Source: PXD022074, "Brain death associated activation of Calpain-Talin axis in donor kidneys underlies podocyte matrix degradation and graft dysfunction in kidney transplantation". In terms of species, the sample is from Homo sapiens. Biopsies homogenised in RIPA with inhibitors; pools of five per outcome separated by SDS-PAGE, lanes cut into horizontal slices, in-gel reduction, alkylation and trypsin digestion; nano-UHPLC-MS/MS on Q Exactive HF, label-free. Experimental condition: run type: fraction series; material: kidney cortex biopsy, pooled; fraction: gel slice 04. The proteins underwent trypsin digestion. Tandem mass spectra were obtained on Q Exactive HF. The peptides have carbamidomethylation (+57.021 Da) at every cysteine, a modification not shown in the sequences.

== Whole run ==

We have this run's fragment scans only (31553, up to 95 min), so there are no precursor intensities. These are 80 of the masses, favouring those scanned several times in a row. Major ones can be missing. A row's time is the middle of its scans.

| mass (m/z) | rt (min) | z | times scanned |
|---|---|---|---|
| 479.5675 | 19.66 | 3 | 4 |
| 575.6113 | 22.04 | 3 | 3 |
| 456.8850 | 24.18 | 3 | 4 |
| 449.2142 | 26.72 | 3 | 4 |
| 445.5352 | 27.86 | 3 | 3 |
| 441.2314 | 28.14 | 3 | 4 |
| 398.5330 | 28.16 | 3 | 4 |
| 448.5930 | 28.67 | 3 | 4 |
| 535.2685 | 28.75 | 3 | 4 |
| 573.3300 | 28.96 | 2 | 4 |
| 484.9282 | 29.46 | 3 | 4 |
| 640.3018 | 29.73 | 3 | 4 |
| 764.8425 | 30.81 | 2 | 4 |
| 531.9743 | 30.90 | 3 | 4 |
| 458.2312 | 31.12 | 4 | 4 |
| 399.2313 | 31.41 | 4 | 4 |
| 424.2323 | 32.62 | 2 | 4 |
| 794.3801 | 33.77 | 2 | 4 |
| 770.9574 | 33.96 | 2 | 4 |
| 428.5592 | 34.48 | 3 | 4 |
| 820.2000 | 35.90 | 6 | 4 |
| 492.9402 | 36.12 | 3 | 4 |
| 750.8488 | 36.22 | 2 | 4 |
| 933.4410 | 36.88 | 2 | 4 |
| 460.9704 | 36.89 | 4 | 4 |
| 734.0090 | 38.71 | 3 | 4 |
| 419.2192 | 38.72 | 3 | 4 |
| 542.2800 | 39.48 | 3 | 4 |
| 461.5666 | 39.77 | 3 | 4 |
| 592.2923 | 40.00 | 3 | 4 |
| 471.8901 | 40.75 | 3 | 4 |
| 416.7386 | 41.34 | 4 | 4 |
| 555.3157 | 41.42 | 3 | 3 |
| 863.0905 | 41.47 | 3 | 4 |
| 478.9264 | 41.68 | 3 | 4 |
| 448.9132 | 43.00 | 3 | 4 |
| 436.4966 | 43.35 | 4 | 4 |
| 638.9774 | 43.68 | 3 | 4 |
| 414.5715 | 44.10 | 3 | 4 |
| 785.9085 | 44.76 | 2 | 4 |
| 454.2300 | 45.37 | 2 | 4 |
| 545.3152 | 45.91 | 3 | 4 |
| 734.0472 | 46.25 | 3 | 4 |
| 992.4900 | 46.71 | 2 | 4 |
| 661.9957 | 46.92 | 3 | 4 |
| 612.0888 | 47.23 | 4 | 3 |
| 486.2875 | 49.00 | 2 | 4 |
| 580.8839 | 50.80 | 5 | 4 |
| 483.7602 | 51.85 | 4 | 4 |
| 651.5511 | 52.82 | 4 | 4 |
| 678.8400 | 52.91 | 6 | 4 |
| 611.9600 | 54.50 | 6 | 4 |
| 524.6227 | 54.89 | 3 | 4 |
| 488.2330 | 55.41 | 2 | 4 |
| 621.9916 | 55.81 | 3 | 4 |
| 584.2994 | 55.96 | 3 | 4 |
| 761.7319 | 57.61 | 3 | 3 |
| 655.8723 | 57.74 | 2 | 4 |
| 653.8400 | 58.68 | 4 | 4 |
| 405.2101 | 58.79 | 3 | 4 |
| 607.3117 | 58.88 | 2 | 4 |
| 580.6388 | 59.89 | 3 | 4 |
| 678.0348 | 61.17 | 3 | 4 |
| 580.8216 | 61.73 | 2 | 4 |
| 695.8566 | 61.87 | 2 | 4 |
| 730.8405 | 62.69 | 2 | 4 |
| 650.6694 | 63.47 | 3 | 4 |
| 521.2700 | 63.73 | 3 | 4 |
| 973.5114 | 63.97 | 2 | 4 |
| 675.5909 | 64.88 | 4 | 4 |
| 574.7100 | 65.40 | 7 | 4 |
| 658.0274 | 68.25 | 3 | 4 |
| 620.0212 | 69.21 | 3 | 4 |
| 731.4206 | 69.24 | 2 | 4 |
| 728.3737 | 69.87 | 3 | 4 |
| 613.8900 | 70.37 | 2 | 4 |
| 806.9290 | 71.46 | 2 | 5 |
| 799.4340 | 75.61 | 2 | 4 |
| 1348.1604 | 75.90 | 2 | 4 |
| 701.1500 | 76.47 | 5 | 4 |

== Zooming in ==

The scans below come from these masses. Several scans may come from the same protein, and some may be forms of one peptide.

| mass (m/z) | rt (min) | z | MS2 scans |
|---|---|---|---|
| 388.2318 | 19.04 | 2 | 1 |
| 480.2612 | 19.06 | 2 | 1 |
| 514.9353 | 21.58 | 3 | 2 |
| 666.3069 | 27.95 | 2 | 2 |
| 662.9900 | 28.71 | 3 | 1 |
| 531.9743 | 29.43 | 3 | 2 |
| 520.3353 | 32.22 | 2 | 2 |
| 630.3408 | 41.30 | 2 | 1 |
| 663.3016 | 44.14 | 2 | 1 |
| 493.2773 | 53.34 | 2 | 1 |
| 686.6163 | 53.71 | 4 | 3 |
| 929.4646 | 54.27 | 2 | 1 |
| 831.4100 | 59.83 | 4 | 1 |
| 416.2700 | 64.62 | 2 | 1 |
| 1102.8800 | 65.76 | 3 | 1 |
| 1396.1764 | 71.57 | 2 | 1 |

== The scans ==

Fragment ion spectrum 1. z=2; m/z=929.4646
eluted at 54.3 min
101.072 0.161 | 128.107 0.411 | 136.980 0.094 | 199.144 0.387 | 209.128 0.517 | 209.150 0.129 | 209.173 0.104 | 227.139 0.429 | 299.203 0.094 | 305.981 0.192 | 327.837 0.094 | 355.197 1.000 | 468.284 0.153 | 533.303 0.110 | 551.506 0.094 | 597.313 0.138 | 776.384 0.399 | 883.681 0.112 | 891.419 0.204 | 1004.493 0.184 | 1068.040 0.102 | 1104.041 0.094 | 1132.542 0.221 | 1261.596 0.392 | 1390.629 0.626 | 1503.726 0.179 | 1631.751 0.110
Peptide: [+42.0106]-IAQLEEQLDNETKER
Confidence: 85%
Other possibilities: n/a
Assigned peaks: immonium Q at 101.072, a1 at 128.107, a2 at 199.144, b2-H2O at 209.128, b2 at 227.139, b3 at 355.197, b4 at 468.284, y4 at 533.303, b5 at 597.313, y6 at 776.384, y7 at 891.419, y8 at 1004.493, y9 at 1132.542, y10 at 1261.596, y11 at 1390.629, y12 at 1503.726

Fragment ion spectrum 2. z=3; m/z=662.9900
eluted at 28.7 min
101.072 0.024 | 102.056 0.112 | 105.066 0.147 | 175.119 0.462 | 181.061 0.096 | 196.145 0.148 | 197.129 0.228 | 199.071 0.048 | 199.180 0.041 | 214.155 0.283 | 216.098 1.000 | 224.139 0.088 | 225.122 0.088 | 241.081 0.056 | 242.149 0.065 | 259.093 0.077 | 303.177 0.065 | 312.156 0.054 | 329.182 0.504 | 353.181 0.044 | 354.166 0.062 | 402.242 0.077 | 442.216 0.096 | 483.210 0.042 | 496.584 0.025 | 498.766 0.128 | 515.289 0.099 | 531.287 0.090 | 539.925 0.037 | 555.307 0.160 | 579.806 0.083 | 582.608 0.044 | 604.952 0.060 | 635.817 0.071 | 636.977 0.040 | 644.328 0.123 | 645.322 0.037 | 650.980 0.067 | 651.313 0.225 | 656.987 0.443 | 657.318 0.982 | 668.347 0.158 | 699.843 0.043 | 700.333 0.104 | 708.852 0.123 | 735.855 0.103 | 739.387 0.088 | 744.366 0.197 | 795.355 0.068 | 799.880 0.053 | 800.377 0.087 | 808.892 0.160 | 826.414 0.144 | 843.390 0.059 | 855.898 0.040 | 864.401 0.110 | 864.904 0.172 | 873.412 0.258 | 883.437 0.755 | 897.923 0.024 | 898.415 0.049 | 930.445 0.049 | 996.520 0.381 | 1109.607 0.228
Peptide: QLEEAEEEAQRANASRR
Confidence: 99%
Other possibilities: n/a
Assigned peaks: a1 at 101.072, immonium E at 102.056, y1 at 175.119, a2 at 214.155, b2-H2O at 224.139, b2-NH3 at 225.122, internal EE-H2O at 241.081, b2 at 242.149, internal EE at 259.093, b3-H2O at 353.181, b3-NH3 at 354.166, b4-NH3 at 483.210, y9^2+ at 515.289, y10^2+ at 579.806, y15^3+ at 582.608, y11-NH3^2+ at 635.817, y11^2+ at 644.328, prec-H2O^3+ at 656.987, prec-NH3^3+ at 657.318, y12-H2O^2+ at 699.843, y12-NH3^2+ at 700.333, y12^2+ at 708.852, y13-NH3^2+ at 735.855, y13^2+ at 744.366, y14-H2O^2+ at 799.880, y14-NH3^2+ at 800.377, y14^2+ at 808.892, y15-H2O^2+ at 864.401, y15-NH3^2+ at 864.904, y15^2+ at 873.412, b16-H2O^2+ at 897.923, b16-NH3^2+ at 898.415
Looks chimeric with: SQLLGSAHEVQR/2 at m/z 662.85, with b2 at 216.098, y2 at 303.177, b3 at 329.182, y4 at 531.287, y5 at 668.347, y6 at 739.387, y7 at 826.414, y8 at 883.437, y9 at 996.520, y10 at 1109.607

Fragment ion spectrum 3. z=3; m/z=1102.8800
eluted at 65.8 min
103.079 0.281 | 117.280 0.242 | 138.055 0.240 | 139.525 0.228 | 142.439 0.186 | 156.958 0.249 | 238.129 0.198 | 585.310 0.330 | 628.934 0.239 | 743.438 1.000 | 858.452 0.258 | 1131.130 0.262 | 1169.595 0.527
Peptide: GSCFWVAESEEKVVGMVGALPVDDPTLREK at M+1
Confidence: 60%
Other possibilities: n/a
Assigned peaks: y10^2+ at 585.310, y6 at 743.438, y7 at 858.452, y10 at 1169.595

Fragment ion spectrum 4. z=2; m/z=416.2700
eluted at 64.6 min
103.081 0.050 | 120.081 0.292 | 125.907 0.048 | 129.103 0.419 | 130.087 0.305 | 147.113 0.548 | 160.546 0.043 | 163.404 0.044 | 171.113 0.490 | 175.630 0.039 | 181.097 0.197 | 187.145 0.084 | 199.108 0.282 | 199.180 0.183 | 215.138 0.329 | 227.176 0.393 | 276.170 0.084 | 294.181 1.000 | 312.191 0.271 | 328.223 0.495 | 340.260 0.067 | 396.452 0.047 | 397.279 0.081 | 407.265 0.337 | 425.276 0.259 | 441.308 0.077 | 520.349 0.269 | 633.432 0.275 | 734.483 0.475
Peptide: [+26.0157]-TALLIFK
Confidence: 90%
Other possibilities: n/a
Assigned peaks: immonium F at 120.081, y1-H2O at 129.103, y1-NH3 at 130.087, y1 at 147.113, a2 at 171.113, b2-H2O at 181.097, b2 at 199.108, internal LL-CO at 199.180, internal LL at 227.176, y2-H2O at 276.170, y2 at 294.181, b3 at 312.191, internal LLI at 340.260, a4 at 397.279, y3 at 407.265, b4 at 425.276, y4 at 520.349, y5 at 633.432

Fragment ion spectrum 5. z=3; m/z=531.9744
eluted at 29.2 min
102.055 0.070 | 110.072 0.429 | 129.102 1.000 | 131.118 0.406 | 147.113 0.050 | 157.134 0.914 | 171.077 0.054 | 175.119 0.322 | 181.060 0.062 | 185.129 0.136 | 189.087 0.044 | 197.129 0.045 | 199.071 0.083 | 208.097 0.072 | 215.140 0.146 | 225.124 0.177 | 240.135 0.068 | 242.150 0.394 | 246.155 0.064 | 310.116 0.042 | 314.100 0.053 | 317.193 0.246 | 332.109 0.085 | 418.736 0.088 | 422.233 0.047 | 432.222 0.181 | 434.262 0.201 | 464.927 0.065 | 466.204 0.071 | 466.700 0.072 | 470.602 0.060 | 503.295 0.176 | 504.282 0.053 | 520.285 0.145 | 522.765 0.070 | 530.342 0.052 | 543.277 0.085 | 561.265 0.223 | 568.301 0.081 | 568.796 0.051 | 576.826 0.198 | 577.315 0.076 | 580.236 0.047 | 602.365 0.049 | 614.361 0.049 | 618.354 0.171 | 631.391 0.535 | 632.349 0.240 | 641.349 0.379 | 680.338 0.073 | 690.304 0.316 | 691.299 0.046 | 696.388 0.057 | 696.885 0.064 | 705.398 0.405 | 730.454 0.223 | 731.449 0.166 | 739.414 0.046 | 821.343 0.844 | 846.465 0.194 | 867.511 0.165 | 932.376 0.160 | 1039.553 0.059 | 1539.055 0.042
Peptide: AIKELGDHVTNLRK
Confidence: 99%
Other possibilities: n/a
Assigned peaks: immonium E at 102.055, immonium H at 110.072, y1-H2O at 129.102, y1 at 147.113, a2 at 157.134, b2 at 185.129, internal GDH at 310.116, y7^2+ at 434.262, y12^3+ at 470.602, y9^2+ at 520.285, y4 at 530.342, y10^2+ at 576.826, y5-NH3 at 614.361, y5 at 631.391, y11-H2O^2+ at 632.349, y11^2+ at 641.349, y12-H2O^2+ at 696.388, y12-NH3^2+ at 696.885, y12^2+ at 705.398, y6 at 730.454, y7 at 867.511, y9 at 1039.553

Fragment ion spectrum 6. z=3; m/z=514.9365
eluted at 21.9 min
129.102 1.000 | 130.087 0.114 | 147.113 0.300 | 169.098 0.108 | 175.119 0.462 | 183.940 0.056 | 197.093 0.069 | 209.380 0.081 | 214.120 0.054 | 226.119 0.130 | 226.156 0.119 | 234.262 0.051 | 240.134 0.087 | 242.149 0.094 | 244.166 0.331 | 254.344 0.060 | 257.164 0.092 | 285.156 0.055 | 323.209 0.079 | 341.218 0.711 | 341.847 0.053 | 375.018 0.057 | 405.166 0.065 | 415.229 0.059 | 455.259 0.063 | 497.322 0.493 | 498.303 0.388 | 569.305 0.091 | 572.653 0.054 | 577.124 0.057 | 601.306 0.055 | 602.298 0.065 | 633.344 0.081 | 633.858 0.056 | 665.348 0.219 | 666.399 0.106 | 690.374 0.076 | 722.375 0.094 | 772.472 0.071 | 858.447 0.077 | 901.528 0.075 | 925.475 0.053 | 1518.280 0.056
Peptide: VNKDDIQKM[+15.9949]NPPK
Confidence: 99%
Other possibilities: n/a
Assigned peaks: y1-H2O at 129.102, y1-NH3 at 130.087, y1 at 147.113, b2-NH3 at 197.093, b2 at 214.120, y2-H2O at 226.156, y2 at 244.166, y3-H2O at 323.209, y3 at 341.218, y4 at 455.259, y10-CH4SO^2+ at 569.305, y10^2+ at 601.306, y5 at 602.298, y11-CH4SO^2+ at 633.344, y11^2+ at 665.348, y6-CH4SO at 666.399, y12-CH4SO^2+ at 690.374, y12^2+ at 722.375, y7 at 858.447

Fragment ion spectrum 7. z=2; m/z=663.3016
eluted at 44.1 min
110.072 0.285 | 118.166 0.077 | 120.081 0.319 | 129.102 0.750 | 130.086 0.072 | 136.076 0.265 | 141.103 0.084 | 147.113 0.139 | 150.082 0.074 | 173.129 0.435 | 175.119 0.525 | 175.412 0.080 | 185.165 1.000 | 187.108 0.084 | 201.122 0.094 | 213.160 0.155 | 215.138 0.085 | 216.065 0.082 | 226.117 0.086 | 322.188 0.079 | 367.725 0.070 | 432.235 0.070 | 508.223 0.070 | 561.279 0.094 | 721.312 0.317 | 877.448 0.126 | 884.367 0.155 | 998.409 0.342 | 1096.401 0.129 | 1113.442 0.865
Peptide: LVDNYCEAWR
Confidence: 99%
Other possibilities: n/a
Assigned peaks: immonium Y at 136.076, y1 at 175.119, a2 at 185.165, b2 at 213.160, y3 at 432.235, y4 at 561.279, y5 at 721.312, y6 at 884.367, y7 at 998.409, y8-NH3 at 1096.401, y8 at 1113.442

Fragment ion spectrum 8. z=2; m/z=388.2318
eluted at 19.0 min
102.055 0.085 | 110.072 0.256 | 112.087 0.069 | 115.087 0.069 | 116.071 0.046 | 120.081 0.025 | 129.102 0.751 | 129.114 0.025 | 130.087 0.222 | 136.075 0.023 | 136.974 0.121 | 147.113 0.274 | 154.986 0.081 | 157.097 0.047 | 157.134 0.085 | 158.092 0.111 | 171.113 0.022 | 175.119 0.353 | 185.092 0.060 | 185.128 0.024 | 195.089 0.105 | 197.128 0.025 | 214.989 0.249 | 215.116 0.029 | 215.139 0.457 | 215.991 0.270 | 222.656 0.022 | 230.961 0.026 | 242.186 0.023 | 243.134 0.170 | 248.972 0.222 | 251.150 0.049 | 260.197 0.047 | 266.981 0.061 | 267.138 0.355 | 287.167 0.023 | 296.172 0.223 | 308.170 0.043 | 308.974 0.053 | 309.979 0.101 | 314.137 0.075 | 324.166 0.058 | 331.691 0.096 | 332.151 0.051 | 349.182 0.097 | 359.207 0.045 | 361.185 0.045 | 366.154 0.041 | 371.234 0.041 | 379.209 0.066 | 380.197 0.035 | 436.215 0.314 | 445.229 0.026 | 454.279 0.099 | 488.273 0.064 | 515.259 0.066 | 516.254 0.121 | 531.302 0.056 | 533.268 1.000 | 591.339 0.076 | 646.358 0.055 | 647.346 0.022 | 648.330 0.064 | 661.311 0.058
Peptide: LAHGHLK
Confidence: 99%
Other possibilities: n/a
Assigned peaks: immonium H at 110.072, y1-H2O at 129.102, y1-NH3 at 130.087, y1 at 147.113, a2 at 157.134, b2 at 185.128, y2-H2O at 242.186, y2 at 260.197, y5^2+ at 296.172, y6^2+ at 331.691, b4 at 379.209, y4 at 454.279, y5 at 591.339

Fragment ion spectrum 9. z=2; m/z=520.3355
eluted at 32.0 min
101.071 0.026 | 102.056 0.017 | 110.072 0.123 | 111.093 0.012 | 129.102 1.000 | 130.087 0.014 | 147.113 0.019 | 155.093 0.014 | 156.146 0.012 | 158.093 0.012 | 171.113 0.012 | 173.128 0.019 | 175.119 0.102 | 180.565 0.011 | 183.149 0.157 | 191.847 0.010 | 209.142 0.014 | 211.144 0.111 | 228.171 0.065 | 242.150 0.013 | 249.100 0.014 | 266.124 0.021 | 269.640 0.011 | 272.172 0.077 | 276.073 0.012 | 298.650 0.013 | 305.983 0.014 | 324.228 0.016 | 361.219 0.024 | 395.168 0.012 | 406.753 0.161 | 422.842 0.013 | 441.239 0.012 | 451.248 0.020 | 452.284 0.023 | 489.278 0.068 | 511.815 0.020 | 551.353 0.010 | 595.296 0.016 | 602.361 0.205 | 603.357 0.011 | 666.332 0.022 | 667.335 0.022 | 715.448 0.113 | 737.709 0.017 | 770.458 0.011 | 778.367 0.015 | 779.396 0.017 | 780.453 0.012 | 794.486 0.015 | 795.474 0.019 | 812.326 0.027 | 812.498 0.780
Peptide: VKPLLQVSR
Confidence: 99%
Other possibilities: n/a
Assigned peaks: immonium Q at 101.071, y1-NH3 at 158.093, y1 at 175.119, b2-NH3 at 211.144, b2 at 228.171, internal LQ at 242.150, internal PLL at 324.228, y3 at 361.219, y7^2+ at 406.753, internal PLLQ at 452.284, y4 at 489.278, internal PLLQV at 551.353, y5 at 602.361, y6 at 715.448, y7-H2O at 794.486, y7-NH3 at 795.474, y7 at 812.498

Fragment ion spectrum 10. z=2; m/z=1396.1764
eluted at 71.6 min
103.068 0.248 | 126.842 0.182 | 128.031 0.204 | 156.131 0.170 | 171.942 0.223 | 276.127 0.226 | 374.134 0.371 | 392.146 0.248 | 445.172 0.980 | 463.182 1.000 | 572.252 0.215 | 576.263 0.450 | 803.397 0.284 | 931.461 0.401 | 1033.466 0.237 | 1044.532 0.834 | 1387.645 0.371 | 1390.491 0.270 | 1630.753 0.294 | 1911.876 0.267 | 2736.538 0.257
Peptide: [+42.0106]-DFSALESQLQDTQELLQEENRQK
Confidence: 40%
Other possibilities: n/a
Assigned peaks: b3-H2O at 374.134, b3 at 392.146, b4-H2O at 445.172, b4 at 463.182, b5 at 576.263, y6 at 803.397, y7 at 931.461, b9 at 1033.466, y8 at 1044.532, prec-NH3^2+ at 1387.645

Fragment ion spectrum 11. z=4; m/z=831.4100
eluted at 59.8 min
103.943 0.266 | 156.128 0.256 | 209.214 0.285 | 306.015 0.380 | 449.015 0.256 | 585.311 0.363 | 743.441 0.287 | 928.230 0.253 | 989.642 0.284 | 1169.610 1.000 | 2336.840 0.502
Peptide: GSCFWVAESEEKVVGM[+15.9949]VGALPVDDPTLREK at M+1
Confidence: 60%
Other possibilities: n/a
Assigned peaks: y10^2+ at 585.311, y6 at 743.441, y10 at 1169.610

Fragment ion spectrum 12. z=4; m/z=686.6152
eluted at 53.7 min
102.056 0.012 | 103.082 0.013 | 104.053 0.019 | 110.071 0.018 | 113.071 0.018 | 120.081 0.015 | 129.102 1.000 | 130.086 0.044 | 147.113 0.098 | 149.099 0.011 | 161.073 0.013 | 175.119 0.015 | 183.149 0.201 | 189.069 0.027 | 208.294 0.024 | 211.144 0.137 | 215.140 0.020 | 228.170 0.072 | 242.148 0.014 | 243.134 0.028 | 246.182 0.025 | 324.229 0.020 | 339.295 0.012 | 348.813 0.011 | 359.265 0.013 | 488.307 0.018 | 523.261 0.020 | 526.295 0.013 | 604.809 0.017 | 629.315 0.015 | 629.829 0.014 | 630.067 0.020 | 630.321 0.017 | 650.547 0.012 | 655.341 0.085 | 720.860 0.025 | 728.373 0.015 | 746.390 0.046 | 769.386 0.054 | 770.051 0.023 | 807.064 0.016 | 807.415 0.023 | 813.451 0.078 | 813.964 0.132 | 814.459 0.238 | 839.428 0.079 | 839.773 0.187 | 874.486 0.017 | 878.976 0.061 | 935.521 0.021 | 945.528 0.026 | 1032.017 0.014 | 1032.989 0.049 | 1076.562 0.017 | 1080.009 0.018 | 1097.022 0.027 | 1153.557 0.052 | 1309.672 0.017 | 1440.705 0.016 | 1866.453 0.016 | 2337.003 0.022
Peptide: VKPLLQVSRQEEEMMAKEEELVK
Confidence: 99%
Other possibilities: n/a
Assigned peaks: immonium E at 102.056, immonium M at 104.053, y1-H2O at 129.102, y1-NH3 at 130.086, y1 at 147.113, b2-NH3 at 211.144, b2 at 228.170, y2 at 246.182, internal PLL at 324.229, y3 at 359.265, y4 at 488.307, y6-H2O at 728.373, y6 at 746.390, y19^3+ at 769.386, y21^3+ at 839.428, y7 at 874.486, y8 at 945.528, y17^2+ at 1032.989, y9 at 1076.562, y18^2+ at 1097.022, y19^2+ at 1153.557

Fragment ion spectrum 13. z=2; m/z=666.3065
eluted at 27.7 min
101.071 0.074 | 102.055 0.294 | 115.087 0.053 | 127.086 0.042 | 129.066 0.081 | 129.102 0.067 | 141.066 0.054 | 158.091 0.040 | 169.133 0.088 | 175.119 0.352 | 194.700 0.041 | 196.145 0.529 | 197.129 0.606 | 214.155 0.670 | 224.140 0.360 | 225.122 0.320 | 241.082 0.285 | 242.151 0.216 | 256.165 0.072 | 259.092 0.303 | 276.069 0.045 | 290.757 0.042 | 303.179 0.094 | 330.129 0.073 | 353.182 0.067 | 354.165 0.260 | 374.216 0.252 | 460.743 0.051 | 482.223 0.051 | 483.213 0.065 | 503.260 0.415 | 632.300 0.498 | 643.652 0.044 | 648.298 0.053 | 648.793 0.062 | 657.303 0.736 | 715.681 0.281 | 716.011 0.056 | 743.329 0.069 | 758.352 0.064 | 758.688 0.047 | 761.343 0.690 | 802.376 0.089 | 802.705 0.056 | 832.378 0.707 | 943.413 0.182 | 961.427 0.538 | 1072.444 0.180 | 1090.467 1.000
Peptide: QLEEAEEEAQR
Confidence: 99%
Other possibilities: n/a
Assigned peaks: a1 at 101.071, immonium E at 102.055, y1-NH3 at 158.091, y1 at 175.119, a2 at 214.155, b2-H2O at 224.140, b2-NH3 at 225.122, internal EE-H2O at 241.082, b2 at 242.151, internal EE at 259.092, y2 at 303.179, internal EEA at 330.129, b3-H2O at 353.182, b3-NH3 at 354.165, y3 at 374.216, b4-H2O at 482.223, b4-NH3 at 483.213, y4 at 503.260, y5 at 632.300, prec-H2O^2+ at 657.303, y6-H2O at 743.329, y6 at 761.343, y7 at 832.378, y8-H2O at 943.413, y8 at 961.427, y9 at 1090.467

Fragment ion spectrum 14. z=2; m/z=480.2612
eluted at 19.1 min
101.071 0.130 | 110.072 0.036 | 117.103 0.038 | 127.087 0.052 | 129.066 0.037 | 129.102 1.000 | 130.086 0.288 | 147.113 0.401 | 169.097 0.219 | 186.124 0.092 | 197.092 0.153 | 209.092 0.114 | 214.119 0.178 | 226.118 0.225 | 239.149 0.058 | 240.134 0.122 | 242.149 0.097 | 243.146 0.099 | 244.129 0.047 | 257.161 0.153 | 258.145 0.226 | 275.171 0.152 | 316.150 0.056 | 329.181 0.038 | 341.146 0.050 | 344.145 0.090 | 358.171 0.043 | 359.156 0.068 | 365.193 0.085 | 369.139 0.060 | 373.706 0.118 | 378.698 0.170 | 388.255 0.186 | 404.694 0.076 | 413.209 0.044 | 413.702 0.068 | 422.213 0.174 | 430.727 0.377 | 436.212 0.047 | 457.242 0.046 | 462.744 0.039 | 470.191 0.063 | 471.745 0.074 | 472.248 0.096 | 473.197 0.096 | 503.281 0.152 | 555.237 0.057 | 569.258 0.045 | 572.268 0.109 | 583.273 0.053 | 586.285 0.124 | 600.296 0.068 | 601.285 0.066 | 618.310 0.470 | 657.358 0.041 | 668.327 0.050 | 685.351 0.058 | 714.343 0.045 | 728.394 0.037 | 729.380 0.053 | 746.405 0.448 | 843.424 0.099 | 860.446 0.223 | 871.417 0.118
Relative to scan 6, the neutral mass is about 583.28 Da lighter. Shared peaks include scan 6's b2 and y1. Shifted by that mass, divided by the ion's charge: that scan's y7 to 275.171 (y2 here), y11^2+ to 373.706 (y6^2+ here), y12^2+ to 430.727 (y7^2+ here).
Peptide: VNKDDIQK
Confidence: 99%
Other possibilities: n/a
Assigned peaks: immonium Q at 101.071, y1-H2O at 129.102, y1-NH3 at 130.086, y1 at 147.113, a2 at 186.124, b2-NH3 at 197.092, b2 at 214.119, internal IQ at 242.149, internal NK at 243.146, internal KD at 244.129, y2-H2O at 257.161, y2-NH3 at 258.145, y2 at 275.171, internal DDI at 344.145, internal NKD at 358.171, internal KDD at 359.156, y6-NH3^2+ at 365.193, y6^2+ at 373.706, y3 at 388.255, y7-NH3^2+ at 422.213, y7^2+ at 430.727, b4 at 457.242, prec-NH3^2+ at 471.745, internal NKDD at 473.197, y4 at 503.281, b5-NH3 at 555.237, b5 at 572.268, y5-H2O at 600.296, y5-NH3 at 601.285, y5 at 618.310, a6 at 657.358, b6-NH3 at 668.327, b6 at 685.351, y6-H2O at 728.394, y6-NH3 at 729.380, y6 at 746.405, y7-NH3 at 843.424, y7 at 860.446

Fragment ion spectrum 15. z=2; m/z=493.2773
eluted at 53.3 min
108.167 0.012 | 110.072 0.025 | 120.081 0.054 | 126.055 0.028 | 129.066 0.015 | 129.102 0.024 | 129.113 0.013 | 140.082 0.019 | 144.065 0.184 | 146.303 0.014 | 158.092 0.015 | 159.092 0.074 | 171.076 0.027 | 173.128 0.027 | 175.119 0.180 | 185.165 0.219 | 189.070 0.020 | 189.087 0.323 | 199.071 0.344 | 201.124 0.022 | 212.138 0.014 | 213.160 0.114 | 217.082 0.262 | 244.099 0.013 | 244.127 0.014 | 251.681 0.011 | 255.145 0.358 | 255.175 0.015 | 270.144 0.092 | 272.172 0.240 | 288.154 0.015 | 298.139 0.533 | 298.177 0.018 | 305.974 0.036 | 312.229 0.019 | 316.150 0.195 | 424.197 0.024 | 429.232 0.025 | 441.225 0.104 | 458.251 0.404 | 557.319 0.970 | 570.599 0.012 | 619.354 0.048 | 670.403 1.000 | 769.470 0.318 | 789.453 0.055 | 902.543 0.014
Peptide: DTVIVWPR
Confidence: 99%
Other possibilities: n/a
Assigned peaks: immonium R at 129.113, y1-NH3 at 158.092, immonium W at 159.092, internal TV-CO at 173.128, y1 at 175.119, internal VI-CO at 185.165, a2 at 189.087, b2-H2O at 199.071, internal TV at 201.124, internal VI at 213.160, b2 at 217.082, y2-NH3 at 255.145, y2 at 272.172, a3 at 288.154, b3-H2O at 298.139, internal VIV at 312.229, b3 at 316.150, b4 at 429.232, y3-NH3 at 441.225, y3 at 458.251, y4 at 557.319, y5 at 670.403, y6 at 769.470

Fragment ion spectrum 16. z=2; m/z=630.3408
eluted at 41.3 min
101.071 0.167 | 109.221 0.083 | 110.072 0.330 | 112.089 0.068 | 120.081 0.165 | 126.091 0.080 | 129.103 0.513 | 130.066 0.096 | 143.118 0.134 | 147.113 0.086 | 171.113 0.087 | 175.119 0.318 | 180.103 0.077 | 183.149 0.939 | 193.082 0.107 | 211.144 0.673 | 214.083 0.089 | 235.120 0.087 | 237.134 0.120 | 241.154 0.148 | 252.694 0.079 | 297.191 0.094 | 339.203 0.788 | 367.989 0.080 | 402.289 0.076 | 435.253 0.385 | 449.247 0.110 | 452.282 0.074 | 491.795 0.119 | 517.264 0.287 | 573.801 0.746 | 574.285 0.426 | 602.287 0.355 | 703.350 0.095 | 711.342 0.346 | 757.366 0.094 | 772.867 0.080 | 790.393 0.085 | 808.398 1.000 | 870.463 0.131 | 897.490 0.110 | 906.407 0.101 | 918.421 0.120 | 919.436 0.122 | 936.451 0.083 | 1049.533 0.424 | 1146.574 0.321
Peptide: IPLQPHGPGLGSS
Confidence: 99%
Other possibilities: n/a
Assigned peaks: immonium Q at 101.071, immonium H at 110.072, internal GL-CO at 143.118, internal GL at 171.113, a2 at 183.149, y2 at 193.082, b2 at 211.144, internal PH at 235.120, internal PLQ at 339.203, b4-NH3 at 435.253, b9^2+ at 449.247, b4 at 452.282, y6 at 517.264, y12^2+ at 573.801, y7 at 574.285, y8 at 711.342, y9-H2O at 790.393, y9 at 808.398, b9 at 897.490, y10-NH3 at 919.436, y10 at 936.451, y11 at 1049.533, y12 at 1146.574

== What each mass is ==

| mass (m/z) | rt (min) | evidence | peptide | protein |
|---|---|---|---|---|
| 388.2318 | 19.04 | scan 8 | LAHGHLK | SYNE2 |
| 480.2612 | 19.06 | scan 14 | VNKDDIQK | MYH9 (or a close relative) |
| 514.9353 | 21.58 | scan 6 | VNKDDIQKM[+15.9949]NPPK | MYH9 (or a close relative) |
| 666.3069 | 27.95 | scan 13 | QLEEAEEEAQR | MYH9 |
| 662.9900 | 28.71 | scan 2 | QLEEAEEEAQRANASRR | MYH9 |
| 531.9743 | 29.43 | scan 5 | AIKELGDHVTNLRK | FTH1 |
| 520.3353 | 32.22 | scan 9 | VKPLLQVSR | MYH9 |
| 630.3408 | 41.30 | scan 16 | IPLQPHGPGLGSS | SLC22A8 |
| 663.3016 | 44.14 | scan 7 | LVDNYCEAWR | COL15A1 |
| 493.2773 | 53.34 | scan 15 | DTVIVWPR | AOC1 |
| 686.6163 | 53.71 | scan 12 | VKPLLQVSRQEEEMMAKEEELVK | MYH9 |
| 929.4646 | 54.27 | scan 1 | [+42.0106]-IAQLEEQLDNETKER | MYH9 |
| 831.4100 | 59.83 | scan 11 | GSCFWVAESEEKVVGM[+15.9949]VGALPVDDPTLREK at M+1 (uncertain) | NAT8, if the peptide is right |
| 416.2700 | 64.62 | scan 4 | [+26.0157]-TALLIFK | TPCN1 |
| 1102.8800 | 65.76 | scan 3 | GSCFWVAESEEKVVGMVGALPVDDPTLREK at M+1 (uncertain) | NAT8, if the peptide is right |
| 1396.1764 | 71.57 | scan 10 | [+42.0106]-DFSALESQLQDTQELLQEENRQK (only a guess) | MYH9, if the peptide is right |

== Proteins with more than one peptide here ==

- Scans 1, 2, 6, 9, 12, 13 and 14: 7 peptides of Myosin-9 (MYH9, P35579). These scans cover residues 67-79, 834-856, 1816-1830 and 1878-1894 of its 1960 residues. 2 of the peptides could also come from a close relative. Scan 10 may belong here too.